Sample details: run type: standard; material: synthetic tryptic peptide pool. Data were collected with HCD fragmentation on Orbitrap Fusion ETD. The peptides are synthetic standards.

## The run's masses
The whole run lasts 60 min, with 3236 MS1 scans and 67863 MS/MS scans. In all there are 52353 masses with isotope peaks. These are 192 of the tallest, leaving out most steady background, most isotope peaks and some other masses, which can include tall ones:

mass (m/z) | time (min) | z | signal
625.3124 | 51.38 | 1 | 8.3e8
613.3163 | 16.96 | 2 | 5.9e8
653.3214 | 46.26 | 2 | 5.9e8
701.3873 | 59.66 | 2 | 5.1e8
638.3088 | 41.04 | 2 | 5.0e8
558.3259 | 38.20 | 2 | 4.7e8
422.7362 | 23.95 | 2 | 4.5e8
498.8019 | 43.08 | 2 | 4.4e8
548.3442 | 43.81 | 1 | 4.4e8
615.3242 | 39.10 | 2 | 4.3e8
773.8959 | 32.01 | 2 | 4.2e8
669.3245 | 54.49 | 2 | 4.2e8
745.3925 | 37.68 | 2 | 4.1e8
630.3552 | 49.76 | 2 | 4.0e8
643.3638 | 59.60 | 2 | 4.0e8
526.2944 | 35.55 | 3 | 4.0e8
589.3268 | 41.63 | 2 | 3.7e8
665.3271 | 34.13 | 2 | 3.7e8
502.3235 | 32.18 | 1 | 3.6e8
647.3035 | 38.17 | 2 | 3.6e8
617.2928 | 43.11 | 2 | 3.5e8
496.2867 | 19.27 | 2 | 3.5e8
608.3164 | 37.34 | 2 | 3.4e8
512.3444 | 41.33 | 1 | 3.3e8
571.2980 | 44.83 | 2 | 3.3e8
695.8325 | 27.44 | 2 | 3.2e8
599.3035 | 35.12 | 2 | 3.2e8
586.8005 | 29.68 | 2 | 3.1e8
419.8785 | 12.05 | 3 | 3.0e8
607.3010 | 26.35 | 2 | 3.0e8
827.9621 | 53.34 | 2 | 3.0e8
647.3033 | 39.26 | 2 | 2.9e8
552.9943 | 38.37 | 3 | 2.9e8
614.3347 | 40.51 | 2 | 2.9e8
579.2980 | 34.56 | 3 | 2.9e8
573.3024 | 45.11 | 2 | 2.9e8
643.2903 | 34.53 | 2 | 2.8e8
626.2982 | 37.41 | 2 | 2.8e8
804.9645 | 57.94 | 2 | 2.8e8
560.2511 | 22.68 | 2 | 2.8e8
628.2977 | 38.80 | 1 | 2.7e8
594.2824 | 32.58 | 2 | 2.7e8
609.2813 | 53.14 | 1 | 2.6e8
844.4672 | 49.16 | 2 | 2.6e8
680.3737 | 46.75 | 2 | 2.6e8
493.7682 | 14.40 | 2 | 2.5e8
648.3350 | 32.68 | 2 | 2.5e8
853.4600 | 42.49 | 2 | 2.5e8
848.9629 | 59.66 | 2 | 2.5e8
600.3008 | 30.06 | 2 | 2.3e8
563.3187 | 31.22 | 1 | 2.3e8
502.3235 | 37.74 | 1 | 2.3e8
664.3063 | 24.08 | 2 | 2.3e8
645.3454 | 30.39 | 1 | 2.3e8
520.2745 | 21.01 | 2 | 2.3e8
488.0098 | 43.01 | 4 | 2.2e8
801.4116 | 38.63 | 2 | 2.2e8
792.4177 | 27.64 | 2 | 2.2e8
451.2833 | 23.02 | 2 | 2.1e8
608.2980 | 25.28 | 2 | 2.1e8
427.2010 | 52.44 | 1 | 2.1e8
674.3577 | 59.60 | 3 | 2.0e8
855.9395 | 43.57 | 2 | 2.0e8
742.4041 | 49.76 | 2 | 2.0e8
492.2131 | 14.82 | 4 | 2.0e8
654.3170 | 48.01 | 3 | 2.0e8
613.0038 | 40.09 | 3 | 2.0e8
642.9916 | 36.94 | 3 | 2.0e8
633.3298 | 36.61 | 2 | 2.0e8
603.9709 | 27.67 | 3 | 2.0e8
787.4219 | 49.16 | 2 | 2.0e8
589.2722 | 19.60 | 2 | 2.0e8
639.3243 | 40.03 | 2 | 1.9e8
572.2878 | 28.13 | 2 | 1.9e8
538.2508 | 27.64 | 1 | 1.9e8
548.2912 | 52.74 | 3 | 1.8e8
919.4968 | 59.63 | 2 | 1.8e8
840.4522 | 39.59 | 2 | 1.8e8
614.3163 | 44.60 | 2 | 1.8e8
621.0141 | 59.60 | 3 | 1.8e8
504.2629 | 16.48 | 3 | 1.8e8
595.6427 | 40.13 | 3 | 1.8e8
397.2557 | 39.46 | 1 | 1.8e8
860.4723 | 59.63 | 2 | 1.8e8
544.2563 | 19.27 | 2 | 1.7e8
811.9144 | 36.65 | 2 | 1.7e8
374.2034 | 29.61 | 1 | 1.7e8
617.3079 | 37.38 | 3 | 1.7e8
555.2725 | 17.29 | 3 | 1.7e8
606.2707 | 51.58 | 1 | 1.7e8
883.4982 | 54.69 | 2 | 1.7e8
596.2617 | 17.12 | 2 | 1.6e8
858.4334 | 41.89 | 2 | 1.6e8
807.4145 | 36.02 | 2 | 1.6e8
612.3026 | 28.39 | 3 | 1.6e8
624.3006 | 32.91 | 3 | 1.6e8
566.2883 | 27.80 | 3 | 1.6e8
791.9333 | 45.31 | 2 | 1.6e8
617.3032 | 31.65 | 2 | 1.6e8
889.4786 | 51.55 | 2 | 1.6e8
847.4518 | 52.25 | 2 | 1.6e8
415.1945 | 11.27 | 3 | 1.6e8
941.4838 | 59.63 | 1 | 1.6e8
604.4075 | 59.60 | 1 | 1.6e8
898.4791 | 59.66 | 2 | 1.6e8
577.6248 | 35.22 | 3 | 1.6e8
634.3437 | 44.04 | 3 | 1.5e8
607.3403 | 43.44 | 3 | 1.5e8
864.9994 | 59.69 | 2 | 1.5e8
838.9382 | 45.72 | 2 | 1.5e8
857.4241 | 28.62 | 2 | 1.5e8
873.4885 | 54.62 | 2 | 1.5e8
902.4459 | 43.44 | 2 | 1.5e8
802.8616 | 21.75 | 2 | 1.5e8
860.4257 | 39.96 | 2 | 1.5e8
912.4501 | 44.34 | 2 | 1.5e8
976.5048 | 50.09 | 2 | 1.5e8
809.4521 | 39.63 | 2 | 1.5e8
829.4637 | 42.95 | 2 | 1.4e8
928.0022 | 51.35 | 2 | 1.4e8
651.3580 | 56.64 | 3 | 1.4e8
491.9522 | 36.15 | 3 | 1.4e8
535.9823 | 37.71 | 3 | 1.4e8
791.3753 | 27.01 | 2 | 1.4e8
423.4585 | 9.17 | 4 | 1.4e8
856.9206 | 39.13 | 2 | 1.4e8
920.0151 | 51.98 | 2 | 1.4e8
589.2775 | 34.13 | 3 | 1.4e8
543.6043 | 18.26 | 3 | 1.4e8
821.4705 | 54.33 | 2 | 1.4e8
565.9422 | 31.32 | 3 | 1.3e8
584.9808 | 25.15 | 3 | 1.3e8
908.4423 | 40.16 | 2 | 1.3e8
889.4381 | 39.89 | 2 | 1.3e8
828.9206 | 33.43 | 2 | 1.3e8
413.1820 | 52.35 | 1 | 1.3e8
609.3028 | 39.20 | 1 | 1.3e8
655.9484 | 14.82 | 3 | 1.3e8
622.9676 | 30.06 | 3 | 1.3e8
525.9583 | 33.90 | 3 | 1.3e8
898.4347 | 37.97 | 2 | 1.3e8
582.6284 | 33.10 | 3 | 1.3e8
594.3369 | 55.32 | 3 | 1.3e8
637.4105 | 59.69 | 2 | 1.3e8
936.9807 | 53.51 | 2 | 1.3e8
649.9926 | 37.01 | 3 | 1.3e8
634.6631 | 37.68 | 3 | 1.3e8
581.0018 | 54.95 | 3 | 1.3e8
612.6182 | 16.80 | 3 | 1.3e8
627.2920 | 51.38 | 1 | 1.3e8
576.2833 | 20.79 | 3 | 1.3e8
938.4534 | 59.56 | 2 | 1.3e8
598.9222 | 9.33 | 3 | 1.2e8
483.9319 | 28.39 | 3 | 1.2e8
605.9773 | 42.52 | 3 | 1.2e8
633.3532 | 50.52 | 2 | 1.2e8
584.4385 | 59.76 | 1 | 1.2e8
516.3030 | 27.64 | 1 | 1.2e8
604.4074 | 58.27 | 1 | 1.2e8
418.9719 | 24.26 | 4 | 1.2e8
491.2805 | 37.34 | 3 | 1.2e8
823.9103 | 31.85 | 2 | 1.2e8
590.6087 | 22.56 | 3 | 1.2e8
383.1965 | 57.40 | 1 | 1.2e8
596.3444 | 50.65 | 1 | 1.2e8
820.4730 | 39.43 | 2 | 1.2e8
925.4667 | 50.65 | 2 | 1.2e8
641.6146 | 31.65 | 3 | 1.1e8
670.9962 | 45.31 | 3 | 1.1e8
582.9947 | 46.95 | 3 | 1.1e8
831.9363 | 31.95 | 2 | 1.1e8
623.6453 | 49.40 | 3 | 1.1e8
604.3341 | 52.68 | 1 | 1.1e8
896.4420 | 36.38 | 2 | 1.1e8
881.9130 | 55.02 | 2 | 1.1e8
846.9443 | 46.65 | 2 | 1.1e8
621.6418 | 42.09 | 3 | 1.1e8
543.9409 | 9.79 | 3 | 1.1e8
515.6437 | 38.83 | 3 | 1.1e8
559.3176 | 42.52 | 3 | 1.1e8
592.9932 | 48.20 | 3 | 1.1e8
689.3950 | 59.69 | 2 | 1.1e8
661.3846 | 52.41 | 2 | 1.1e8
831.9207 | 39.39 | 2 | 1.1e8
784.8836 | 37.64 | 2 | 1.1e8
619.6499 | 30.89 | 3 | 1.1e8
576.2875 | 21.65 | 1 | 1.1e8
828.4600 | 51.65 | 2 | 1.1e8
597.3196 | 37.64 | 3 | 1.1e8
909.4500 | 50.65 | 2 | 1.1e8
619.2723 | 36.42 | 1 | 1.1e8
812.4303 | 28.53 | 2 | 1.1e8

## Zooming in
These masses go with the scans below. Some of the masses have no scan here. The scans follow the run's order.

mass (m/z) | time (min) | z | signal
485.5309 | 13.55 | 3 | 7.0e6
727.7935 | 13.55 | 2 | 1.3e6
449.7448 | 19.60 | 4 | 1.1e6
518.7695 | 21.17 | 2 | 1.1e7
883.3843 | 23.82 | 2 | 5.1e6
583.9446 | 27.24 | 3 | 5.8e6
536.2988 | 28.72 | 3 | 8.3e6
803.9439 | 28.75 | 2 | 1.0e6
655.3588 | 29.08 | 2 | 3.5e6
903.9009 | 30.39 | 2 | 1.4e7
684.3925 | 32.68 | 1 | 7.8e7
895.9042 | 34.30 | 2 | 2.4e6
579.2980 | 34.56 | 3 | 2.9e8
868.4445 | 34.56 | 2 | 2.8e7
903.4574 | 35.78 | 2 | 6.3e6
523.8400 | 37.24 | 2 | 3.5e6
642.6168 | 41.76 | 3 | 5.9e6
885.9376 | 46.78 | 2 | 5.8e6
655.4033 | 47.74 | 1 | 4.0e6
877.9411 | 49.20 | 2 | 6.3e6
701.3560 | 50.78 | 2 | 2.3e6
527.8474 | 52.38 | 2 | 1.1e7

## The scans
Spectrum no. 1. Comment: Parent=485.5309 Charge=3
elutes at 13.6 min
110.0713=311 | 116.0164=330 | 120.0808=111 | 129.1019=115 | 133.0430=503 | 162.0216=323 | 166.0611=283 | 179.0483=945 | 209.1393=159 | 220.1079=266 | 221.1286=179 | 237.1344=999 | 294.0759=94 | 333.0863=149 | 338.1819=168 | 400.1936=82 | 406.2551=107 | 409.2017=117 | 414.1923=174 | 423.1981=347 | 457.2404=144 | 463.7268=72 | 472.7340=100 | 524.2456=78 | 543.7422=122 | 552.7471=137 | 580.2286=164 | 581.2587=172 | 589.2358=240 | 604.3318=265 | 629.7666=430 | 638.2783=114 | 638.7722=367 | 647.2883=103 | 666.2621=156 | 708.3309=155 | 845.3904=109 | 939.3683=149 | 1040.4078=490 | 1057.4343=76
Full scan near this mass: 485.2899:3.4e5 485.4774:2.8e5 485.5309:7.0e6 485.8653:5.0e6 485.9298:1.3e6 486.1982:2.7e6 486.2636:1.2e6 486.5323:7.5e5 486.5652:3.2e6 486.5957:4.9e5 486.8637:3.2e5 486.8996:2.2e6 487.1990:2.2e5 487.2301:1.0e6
Interpretation: VHTGESPHVC[Carbamidomethyl]GDC[Carbamidomethyl] (99%)
Matched peaks:
b2	237.13
y1	179.05
Imm-C(cam)	133.04
b12-H2O(2+)	629.77
b12(2+)	638.77
b8(2+)	423.20
Imm-H	110.07
b8-H2O(2+)	414.19
b11(2+)	581.26
b3	338.18
a2	209.14
PHVC[Carbamidomethyl]GD internal	666.26
b7	708.33
y3-H2O	333.09
b10(2+)	552.75
b10-H2O(2+)	543.74
b8	845.39
b9(2+)	472.73
y2	294.08
b5	524.25
b9-H2O(2+)	463.73

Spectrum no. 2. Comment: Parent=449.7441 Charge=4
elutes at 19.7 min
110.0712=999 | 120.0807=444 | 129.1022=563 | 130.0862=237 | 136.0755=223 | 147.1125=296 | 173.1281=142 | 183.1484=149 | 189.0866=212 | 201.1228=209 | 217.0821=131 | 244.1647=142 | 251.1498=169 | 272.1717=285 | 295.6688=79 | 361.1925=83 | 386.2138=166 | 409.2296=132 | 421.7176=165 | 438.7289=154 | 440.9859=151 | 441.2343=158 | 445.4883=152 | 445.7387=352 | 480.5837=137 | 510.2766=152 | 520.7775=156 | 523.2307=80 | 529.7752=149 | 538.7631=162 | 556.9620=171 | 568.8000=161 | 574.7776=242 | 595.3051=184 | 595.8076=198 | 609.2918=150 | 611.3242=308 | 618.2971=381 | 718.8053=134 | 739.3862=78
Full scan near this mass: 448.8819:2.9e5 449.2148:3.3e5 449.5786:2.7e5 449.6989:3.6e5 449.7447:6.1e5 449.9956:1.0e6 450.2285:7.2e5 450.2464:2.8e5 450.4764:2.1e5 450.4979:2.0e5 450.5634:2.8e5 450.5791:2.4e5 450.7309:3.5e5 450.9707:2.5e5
Interpretation: KDILHLAEHQTTHPR (99%)
Matched peaks:
Imm-H	110.07
y5	611.32
y2	272.17
y10(2+)+i	595.81
y10(2+)	595.31
y9(2+)	538.76
b9-NH3(2+)	520.78
y7(2+)	438.73
y4	510.28
prec-NH3(4+)	445.49
y12(3+)	480.58
y3	409.23
y6-H2O(2+)	361.19
b5-NH3(2+)	295.67
y6	739.39

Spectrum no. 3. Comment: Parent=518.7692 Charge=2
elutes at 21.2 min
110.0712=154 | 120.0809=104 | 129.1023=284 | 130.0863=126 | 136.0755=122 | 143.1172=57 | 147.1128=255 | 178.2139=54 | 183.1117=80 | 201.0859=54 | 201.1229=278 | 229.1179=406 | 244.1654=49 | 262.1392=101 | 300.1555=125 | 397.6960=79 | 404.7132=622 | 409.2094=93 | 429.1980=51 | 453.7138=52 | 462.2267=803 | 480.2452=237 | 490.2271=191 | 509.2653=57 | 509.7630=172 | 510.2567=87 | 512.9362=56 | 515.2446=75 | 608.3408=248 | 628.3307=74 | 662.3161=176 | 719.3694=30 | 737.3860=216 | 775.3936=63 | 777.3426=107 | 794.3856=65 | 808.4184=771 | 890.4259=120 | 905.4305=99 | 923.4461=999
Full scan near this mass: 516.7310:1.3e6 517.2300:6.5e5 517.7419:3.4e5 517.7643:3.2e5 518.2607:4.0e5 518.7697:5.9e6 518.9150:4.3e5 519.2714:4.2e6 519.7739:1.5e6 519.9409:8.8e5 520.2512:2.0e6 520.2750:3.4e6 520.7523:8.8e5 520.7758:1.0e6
Interpretation: IDAEKAFDK (99%)
Matched peaks:
y8	923.45
y8(2+)	462.23
y7	808.42
y7(2+)	404.71
b2	229.12
y1-H2O	129.10
a2	201.12
y1	147.11
y5	608.34
y4	480.25
y6	737.39
prec-H2O(2+)	509.76
y1-NH3	130.09
b3	300.16
b8	890.43
Imm-F	120.08
y2	262.14
y8-H2O	905.43
y3	409.21
prec-NH3(2+)	510.26
b6	628.33
b7	775.39
AE internal	201.09
y8-NH3(2+)	453.71
b4	429.20
y6-H2O	719.37

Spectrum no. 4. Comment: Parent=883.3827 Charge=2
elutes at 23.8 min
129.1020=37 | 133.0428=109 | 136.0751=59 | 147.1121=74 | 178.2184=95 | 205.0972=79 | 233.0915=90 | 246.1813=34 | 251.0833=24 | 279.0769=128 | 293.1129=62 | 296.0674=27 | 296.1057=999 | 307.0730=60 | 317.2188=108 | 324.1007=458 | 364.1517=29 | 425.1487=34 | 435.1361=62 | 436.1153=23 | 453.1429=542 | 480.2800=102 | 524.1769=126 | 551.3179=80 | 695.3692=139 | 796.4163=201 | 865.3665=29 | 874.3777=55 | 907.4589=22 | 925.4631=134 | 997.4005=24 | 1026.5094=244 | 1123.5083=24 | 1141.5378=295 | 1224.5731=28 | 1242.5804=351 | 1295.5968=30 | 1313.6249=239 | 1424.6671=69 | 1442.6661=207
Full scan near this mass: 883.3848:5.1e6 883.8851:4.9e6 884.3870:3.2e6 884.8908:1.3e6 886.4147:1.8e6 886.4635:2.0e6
Interpretation: C[Carbamidomethyl]YEATDTETGSAYAVK (99%)
Matched peaks:
a2	296.11
b3	453.14
b2	324.10
y12	1242.58
y11	1141.54
y10	1026.51
y13	1313.62
y14	1442.67
y8	796.42
y7	695.37
y9	925.46
b4	524.18
a1	133.04
y3	317.22
y4	480.28
y5	551.32
y1	147.11
y14-H2O	1424.67
b3-H2O	435.14
YE internal	293.11
Imm-Y	136.08
prec-H2O(2+)	874.38
y1-H2O	129.10
a3	425.15
y2	246.18
y13-H2O	1295.60
YEA internal	364.15
y12-H2O	1224.57
y11-H2O	1123.51
y9-H2O	907.46

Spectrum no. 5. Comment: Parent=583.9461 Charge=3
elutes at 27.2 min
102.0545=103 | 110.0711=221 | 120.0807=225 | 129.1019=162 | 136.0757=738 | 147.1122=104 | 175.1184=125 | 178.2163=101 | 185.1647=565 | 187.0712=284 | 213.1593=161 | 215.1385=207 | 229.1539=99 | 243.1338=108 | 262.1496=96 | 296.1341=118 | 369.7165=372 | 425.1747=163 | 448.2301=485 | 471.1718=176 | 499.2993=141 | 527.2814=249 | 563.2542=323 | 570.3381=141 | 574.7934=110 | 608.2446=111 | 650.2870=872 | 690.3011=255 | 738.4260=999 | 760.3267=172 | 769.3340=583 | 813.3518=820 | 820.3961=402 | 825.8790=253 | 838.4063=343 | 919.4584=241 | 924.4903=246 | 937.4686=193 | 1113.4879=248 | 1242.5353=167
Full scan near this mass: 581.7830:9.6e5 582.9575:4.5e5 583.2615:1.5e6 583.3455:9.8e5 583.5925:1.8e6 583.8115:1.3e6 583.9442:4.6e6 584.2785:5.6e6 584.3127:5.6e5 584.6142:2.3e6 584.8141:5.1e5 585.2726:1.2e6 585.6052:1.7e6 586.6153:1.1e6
Interpretation: VIASHEGGSVYSDWSR (99%)
Matched peaks:
y5	650.29
y6	813.35
Imm-Y	136.08
y14(2+)	769.33
a2	185.16
y3	448.23
b9-H2O	820.40
b9	838.41
y4	563.25
EG internal	187.07
y12(2+)	690.30
y15(2+)	825.88
y10	1113.49
b10-H2O	919.46
Imm-H	110.07
b10	937.47
y14-H2O(2+)	760.33
y11	1242.54
ASHE internal	425.17
b2	213.16
y1	175.12
ASH internal	296.13
Imm-E	102.05
y2	262.15

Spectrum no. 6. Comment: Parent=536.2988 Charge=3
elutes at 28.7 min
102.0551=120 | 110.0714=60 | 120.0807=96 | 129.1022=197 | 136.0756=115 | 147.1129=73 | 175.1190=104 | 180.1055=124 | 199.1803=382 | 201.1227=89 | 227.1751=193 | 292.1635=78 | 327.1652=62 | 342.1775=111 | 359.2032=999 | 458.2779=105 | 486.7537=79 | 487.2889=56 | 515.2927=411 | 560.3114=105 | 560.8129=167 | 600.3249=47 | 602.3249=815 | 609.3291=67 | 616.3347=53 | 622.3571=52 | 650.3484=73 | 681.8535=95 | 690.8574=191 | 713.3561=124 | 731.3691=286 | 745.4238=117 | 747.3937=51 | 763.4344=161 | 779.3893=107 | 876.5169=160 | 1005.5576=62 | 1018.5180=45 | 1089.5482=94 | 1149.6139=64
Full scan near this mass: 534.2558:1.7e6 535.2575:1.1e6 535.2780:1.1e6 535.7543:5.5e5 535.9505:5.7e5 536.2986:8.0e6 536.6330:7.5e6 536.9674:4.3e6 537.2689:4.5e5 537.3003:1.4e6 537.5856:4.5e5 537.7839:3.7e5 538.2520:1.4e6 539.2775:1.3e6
Interpretation: LIYKASSLESGVPSR (99%)
Matched peaks:
y3	359.20
y6	602.32
y5	515.29
a2	199.18
y7	731.37
b2	227.18
y13(2+)	690.86
b7	763.43
b8	876.52
y3(2+)	180.11
y7-H2O	713.36
Imm-E	102.06
b7-H2O	745.42
Imm-Y	136.08
y3-NH3	342.18
y1	175.12
y13-H2O(2+)	681.85
y11	1089.55
SL internal	201.12
YK internal	292.16
y12(2+)	609.33
b11	1149.61
b9	1005.56
b12-NH3(2+)	616.33
y14(2+)	747.39
y12-H2O(2+)	600.32
y10	1018.52

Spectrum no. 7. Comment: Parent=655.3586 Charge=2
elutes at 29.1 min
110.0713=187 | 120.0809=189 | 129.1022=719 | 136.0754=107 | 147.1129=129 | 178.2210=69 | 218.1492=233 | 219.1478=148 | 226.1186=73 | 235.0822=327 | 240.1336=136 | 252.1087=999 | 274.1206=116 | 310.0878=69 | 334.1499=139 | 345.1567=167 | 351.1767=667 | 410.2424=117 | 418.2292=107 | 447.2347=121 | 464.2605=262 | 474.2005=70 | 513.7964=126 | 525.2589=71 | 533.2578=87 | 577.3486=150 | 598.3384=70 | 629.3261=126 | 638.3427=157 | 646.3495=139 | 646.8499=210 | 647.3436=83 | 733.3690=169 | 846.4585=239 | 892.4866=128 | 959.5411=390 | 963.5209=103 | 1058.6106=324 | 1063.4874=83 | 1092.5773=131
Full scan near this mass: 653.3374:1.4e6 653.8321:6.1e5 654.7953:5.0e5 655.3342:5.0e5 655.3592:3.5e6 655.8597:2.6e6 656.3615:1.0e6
Interpretation: NHVIISIDAEKA (99%)
Matched peaks:
b2	252.11
b3	351.18
y9	959.54
b2-NH3	235.08
y10	1058.61
b4	464.26
y8	846.46
y2	218.15
prec-NH3(2+)	646.85
Imm-H	110.07
y7	733.37
b5	577.35
y6	646.35
b3-NH3	334.15
b10	1092.58
b8	892.49
b4-NH3	447.23
y4	418.23
b9	963.52
y5	533.26
b6-NH3	647.34
y11(2+)	598.34

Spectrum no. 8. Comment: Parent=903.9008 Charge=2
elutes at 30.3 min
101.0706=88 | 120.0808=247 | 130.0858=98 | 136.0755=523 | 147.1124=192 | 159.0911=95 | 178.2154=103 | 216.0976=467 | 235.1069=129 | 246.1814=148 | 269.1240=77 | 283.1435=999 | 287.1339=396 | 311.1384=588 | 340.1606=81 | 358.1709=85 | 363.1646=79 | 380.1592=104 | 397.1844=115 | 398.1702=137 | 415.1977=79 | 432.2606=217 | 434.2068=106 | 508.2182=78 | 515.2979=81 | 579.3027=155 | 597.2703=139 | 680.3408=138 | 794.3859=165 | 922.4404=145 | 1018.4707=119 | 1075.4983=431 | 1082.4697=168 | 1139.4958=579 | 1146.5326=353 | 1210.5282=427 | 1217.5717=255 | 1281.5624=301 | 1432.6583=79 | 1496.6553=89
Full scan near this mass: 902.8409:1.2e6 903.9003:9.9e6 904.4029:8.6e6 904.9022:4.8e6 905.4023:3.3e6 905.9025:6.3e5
Interpretation: YFSQAAGC[Carbamidomethyl]QNTM[Oxidation]WVK (99%)
Matched peaks:
a2	283.14
b2	311.14
y9	1139.50
Imm-Y	136.08
SQ internal	216.10
y9-CH4SO	1075.50
y10	1210.53
SQA internal	287.13
y10-CH4SO	1146.53
y11	1281.56
y11-CH4SO	1217.57
Imm-F	120.08
y3	432.26
y1	147.11
y8	1082.47
y6	794.39
y4	579.30
y2	246.18
y7	922.44
b5	597.27
y5	680.34
b3	398.17
FS internal	235.11
y8-CH4SO	1018.47
FSQA internal	434.21
b3-H2O	380.16
y1-NH3	130.09
Imm-W	159.09
y13	1496.66
Imm-Q	101.07
SQAA internal	358.17
y4-CH4SO	515.30
y13-CH4SO	1432.66
FSQ internal	363.16
b4-H2O	508.22
SQA-H2O internal	269.12

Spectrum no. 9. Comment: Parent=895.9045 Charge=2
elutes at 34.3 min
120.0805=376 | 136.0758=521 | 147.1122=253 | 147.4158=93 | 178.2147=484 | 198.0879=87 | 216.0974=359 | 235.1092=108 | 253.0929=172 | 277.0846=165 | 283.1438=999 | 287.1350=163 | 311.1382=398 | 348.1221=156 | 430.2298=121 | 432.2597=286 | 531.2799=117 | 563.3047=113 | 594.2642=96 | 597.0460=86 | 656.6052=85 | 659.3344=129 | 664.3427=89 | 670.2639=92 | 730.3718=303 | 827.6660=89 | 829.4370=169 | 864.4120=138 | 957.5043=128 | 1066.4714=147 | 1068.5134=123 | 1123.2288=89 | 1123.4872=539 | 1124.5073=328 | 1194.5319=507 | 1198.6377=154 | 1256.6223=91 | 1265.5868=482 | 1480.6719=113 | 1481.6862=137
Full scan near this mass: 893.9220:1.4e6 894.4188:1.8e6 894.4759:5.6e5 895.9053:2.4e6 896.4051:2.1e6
Relative to scan 8, the neutral mass is about 15.99 Da lighter. Shared peaks include that scan's b2, y1 and y3. Moved by the same mass: scan 8's y4 to 563.30, y5 to 664.34, y8 to 1066.47, y9 to 1123.49, y10 to 1194.53.
Interpretation: YFSQAAGC[Carbamidomethyl]QNTMWVK (99%)
Matched peaks:
a2	283.14
y9	1123.49
Imm-Y	136.08
y10	1194.53
y11	1265.59
b2	311.14
Imm-F	120.08
SQ internal	216.10
y9+i	1124.51
y3	432.26
y1	147.11
SQA internal	287.14
y8	1066.47
y13+i	1481.69
y13	1480.67
y4	563.30
FS internal	235.11
y5	664.34
SQ-H2O internal	198.09

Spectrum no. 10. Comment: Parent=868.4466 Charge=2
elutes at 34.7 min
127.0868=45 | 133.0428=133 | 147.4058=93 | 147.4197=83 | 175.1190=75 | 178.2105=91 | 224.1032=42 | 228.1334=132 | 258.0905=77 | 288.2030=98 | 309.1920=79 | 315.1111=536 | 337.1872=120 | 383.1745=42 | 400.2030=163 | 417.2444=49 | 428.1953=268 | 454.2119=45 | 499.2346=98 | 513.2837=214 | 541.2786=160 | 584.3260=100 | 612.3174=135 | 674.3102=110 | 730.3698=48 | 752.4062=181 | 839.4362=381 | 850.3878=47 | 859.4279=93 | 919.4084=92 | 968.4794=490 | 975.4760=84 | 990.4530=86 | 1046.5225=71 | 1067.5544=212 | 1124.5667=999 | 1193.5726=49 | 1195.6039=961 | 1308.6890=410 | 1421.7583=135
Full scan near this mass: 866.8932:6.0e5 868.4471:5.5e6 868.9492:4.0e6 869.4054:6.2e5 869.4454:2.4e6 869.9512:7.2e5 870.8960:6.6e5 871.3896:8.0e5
Interpretation: GPC[Carbamidomethyl]LLAGVESPTHEIR (99%)
Matched peaks:
y10	1124.57
y11	1195.60
b3	315.11
y8	968.48
y12	1308.69
y7	839.44
b4	428.20
a5	513.28
y9	1067.55
y6	752.41
a4	400.20
b5	541.28
b6	612.32
Imm-C(cam)	133.04
AGV internal	228.13
a6	584.33
y2	288.20
PC[Carbamidomethyl] internal	258.09
y1	175.12
y3	417.24
a2	127.09

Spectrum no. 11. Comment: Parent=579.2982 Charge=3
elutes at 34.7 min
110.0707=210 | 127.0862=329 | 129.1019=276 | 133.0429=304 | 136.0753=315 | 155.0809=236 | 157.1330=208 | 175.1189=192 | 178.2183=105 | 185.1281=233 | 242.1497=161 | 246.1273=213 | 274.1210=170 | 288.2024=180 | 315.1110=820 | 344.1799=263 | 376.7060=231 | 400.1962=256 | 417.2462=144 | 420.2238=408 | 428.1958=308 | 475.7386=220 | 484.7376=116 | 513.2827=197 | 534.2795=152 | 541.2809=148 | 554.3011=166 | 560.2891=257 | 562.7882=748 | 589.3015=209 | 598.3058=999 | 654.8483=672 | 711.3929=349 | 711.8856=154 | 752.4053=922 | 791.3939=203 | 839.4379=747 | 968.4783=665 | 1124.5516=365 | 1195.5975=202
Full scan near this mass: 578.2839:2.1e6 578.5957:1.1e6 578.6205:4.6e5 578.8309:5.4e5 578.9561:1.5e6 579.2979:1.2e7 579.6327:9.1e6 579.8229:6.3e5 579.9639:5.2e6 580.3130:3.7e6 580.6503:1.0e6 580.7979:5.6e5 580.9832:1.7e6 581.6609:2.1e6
The same neutral mass as scan 10, at another charge and at about the same time. The peaks in common include that scan's y1, y2, y3, y6, y7, y8, y10 and y11.
Interpretation: GPC[Carbamidomethyl]LLAGVESPTHEIR (99%)
Matched peaks:
y11(2+)	598.31
y6	752.41
b3	315.11
y10(2+)	562.79
y7	839.44
y12(2+)	654.85
y8	968.48
y7(2+)	420.22
y10	1124.55
y13(2+)	711.39
a2	127.09
b4	428.20
Imm-C(cam)	133.04
y15(3+)	560.29
a4	400.20
b2	155.08
LA internal	185.13
y6(2+)	376.71
y8-H2O(2+)	475.74
C[Carbamidomethyl]L-CO internal	246.13
Imm-H	110.07
y11-H2O(2+)	589.30
LA-CO internal	157.13
y14(2+)	791.39
y11	1195.60
a5	513.28
y1	175.12
y2	288.20
C[Carbamidomethyl]L internal	274.12
y4	554.30
LAG internal	242.15
y13(2+)+i	711.89
y9(2+)	534.28
b5	541.28
y3	417.25
y8(2+)	484.74

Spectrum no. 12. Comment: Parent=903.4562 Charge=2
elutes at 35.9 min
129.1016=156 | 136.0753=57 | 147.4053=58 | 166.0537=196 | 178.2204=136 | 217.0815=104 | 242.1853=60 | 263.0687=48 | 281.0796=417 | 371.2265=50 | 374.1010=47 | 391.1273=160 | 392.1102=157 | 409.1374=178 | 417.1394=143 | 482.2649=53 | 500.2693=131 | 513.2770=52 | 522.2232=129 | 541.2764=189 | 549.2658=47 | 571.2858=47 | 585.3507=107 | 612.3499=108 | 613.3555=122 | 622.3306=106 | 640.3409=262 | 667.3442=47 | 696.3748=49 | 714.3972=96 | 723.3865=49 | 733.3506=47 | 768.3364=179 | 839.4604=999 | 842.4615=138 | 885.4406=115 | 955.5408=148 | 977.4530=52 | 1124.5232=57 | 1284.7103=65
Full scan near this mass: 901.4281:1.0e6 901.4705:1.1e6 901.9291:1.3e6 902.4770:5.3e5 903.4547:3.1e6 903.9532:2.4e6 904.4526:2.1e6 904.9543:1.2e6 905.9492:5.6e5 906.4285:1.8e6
Interpretation: LKEEITQLTNNLQDM[Oxidation] (90%)
Matched peaks:
y2	281.08
y1	166.05
y3	409.14
y3-H2O	391.13
y3-NH3	392.11
b8	955.54
b7	842.46
b4	500.27
y4	522.22
b5	613.36
a5	585.35
y2-CH4SO	217.08
b6	714.40
b2	242.19
b4-H2O	482.26
b3	371.23
y2-H2O	263.07

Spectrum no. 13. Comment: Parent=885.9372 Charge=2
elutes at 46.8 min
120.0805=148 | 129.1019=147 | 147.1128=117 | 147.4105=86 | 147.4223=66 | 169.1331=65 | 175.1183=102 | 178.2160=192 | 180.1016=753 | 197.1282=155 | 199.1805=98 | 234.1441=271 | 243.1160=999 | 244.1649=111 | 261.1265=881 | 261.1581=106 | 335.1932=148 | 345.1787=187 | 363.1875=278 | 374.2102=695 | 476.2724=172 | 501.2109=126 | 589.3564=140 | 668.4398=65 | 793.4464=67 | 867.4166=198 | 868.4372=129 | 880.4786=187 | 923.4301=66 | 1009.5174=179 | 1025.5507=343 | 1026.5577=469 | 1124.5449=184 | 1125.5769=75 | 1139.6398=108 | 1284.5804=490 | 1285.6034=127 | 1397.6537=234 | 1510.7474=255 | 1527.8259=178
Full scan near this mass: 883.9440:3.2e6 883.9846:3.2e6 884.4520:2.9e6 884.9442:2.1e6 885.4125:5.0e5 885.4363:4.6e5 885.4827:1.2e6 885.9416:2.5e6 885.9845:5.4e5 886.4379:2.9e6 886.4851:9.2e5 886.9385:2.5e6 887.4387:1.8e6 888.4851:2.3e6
Interpretation: LM[Oxidation]LLC[Carbamidomethyl]DESGFLIESK (99%)
Matched peaks:
b2-H2O	243.12
b2	261.13
b3	374.21
y11	1284.58
y3	363.19
y2	234.14
y13	1510.75
y12	1397.65
y3-H2O	345.18
y8	880.48
y10	1124.54
y9	1009.52
y4	476.27
b2-CH4SO	197.13
Imm-F	120.08
y1-H2O	129.10
y5	589.36
y11+i	1285.60
y1	147.11
FL internal	261.16
y7	793.45

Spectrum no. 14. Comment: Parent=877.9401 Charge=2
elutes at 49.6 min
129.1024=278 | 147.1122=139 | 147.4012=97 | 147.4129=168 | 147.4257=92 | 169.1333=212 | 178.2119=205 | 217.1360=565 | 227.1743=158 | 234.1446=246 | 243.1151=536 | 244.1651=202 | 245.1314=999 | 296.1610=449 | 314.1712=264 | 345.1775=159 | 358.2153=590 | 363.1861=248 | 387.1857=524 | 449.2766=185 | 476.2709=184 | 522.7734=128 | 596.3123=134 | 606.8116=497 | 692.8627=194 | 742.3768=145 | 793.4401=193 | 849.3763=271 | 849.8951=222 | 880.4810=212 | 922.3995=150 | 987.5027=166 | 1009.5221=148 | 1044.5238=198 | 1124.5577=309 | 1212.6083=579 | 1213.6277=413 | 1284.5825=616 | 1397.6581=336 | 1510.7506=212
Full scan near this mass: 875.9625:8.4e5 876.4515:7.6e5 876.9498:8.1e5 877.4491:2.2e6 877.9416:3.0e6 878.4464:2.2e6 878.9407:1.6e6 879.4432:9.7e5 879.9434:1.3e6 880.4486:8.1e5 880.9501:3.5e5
Against scan 13, the neutral mass is about 15.99 Da lighter. The peaks in common include scan 13's y4, y7, y8, y9, y10, y11, y12 and y13. Moved by the same mass: scan 13's b2 to 245.13, b3 to 358.22.
Interpretation: LMLLC[Carbamidomethyl]DESGFLIESK (99%)
Matched peaks:
b2	245.13
y11	1284.58
b3	358.22
a2	217.14
y12	1397.66
y10	1124.56
y1-H2O	129.10
y3	363.19
y2	234.14
y13	1510.75
y8	880.48
y7	793.44
y4	476.27
y3-H2O	345.18
LL internal	227.17
y9	1009.52
y1	147.11

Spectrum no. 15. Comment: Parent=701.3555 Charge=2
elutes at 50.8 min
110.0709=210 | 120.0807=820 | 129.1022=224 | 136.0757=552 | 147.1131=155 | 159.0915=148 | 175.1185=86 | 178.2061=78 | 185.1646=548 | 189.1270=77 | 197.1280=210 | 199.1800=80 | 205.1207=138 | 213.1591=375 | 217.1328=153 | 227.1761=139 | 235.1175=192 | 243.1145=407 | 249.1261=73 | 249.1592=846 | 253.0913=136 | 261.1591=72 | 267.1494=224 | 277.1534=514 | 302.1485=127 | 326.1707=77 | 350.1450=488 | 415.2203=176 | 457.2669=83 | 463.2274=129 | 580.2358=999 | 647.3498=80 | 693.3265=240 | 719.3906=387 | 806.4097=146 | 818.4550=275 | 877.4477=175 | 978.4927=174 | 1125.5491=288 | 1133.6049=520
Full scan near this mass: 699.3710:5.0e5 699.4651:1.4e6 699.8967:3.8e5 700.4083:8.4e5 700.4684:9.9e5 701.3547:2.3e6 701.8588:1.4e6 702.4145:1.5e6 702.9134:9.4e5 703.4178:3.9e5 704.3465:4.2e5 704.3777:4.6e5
Interpretation: YLFTALLPHDPD (99%)
Matched peaks:
y5	580.24
a2	249.16
Imm-F	120.08
Imm-Y	136.08
b2	277.15
PHD internal	350.15
y10	1125.55
y6	693.33
Imm-H	110.07
PH internal	235.12
y8	877.45
y9	978.49
y7	806.41
LL internal	227.18
HD internal	253.09
LPHD internal	463.23
LL-CO internal	199.18
FT internal	249.13
LF internal	261.16

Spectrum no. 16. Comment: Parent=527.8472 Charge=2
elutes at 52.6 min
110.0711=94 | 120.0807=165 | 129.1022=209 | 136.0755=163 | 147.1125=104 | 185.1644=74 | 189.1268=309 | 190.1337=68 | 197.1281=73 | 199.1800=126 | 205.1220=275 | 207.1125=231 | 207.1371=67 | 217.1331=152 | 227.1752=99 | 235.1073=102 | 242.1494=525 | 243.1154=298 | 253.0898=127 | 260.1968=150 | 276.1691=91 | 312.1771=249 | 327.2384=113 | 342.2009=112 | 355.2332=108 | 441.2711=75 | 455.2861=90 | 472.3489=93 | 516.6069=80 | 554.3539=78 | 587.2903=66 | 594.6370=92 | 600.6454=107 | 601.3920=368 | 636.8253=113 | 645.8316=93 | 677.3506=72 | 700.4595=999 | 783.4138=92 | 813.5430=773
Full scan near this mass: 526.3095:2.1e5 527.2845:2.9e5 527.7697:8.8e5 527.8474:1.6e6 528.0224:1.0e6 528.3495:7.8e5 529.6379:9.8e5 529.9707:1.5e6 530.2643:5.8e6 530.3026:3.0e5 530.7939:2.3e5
Interpretation: AGLLVELVLK (99%)
Matched peaks:
y6	700.46
y7	813.54
b3	242.15
y5	601.39
y1-H2O	129.10
y2	260.20
LL-CO internal	199.18
a4	327.24
LVE internal	342.20
b4	355.23
y1	147.11
LL internal	227.18
y4	472.35
LLVE internal	455.29
VELV internal	441.27

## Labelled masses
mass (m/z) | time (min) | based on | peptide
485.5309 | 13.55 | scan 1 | VHTGESPHVC[Carbamidomethyl]GDC[Carbamidomethyl]
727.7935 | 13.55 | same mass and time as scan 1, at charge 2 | VHTGESPHVC[Carbamidomethyl]GDC[Carbamidomethyl]
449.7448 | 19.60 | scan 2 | KDILHLAEHQTTHPR
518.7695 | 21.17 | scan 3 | IDAEKAFDK
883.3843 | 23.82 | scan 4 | C[Carbamidomethyl]YEATDTETGSAYAVK
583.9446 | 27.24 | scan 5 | VIASHEGGSVYSDWSR
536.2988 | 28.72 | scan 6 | LIYKASSLESGVPSR
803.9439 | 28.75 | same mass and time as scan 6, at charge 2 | LIYKASSLESGVPSR
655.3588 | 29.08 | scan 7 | NHVIISIDAEKA
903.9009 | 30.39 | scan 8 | YFSQAAGC[Carbamidomethyl]QNTM[Oxidation]WVK
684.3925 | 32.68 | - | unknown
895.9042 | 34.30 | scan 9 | YFSQAAGC[Carbamidomethyl]QNTMWVK
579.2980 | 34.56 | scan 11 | GPC[Carbamidomethyl]LLAGVESPTHEIR
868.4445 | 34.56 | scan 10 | GPC[Carbamidomethyl]LLAGVESPTHEIR
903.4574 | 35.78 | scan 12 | LKEEITQLTNNLQDM[Oxidation]
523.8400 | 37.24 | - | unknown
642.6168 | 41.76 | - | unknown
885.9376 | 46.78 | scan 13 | LM[Oxidation]LLC[Carbamidomethyl]DESGFLIESK
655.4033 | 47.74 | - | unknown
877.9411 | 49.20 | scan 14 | LMLLC[Carbamidomethyl]DESGFLIESK
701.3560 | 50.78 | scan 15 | YLFTALLPHDPD
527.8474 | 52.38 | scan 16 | AGLLVELVLK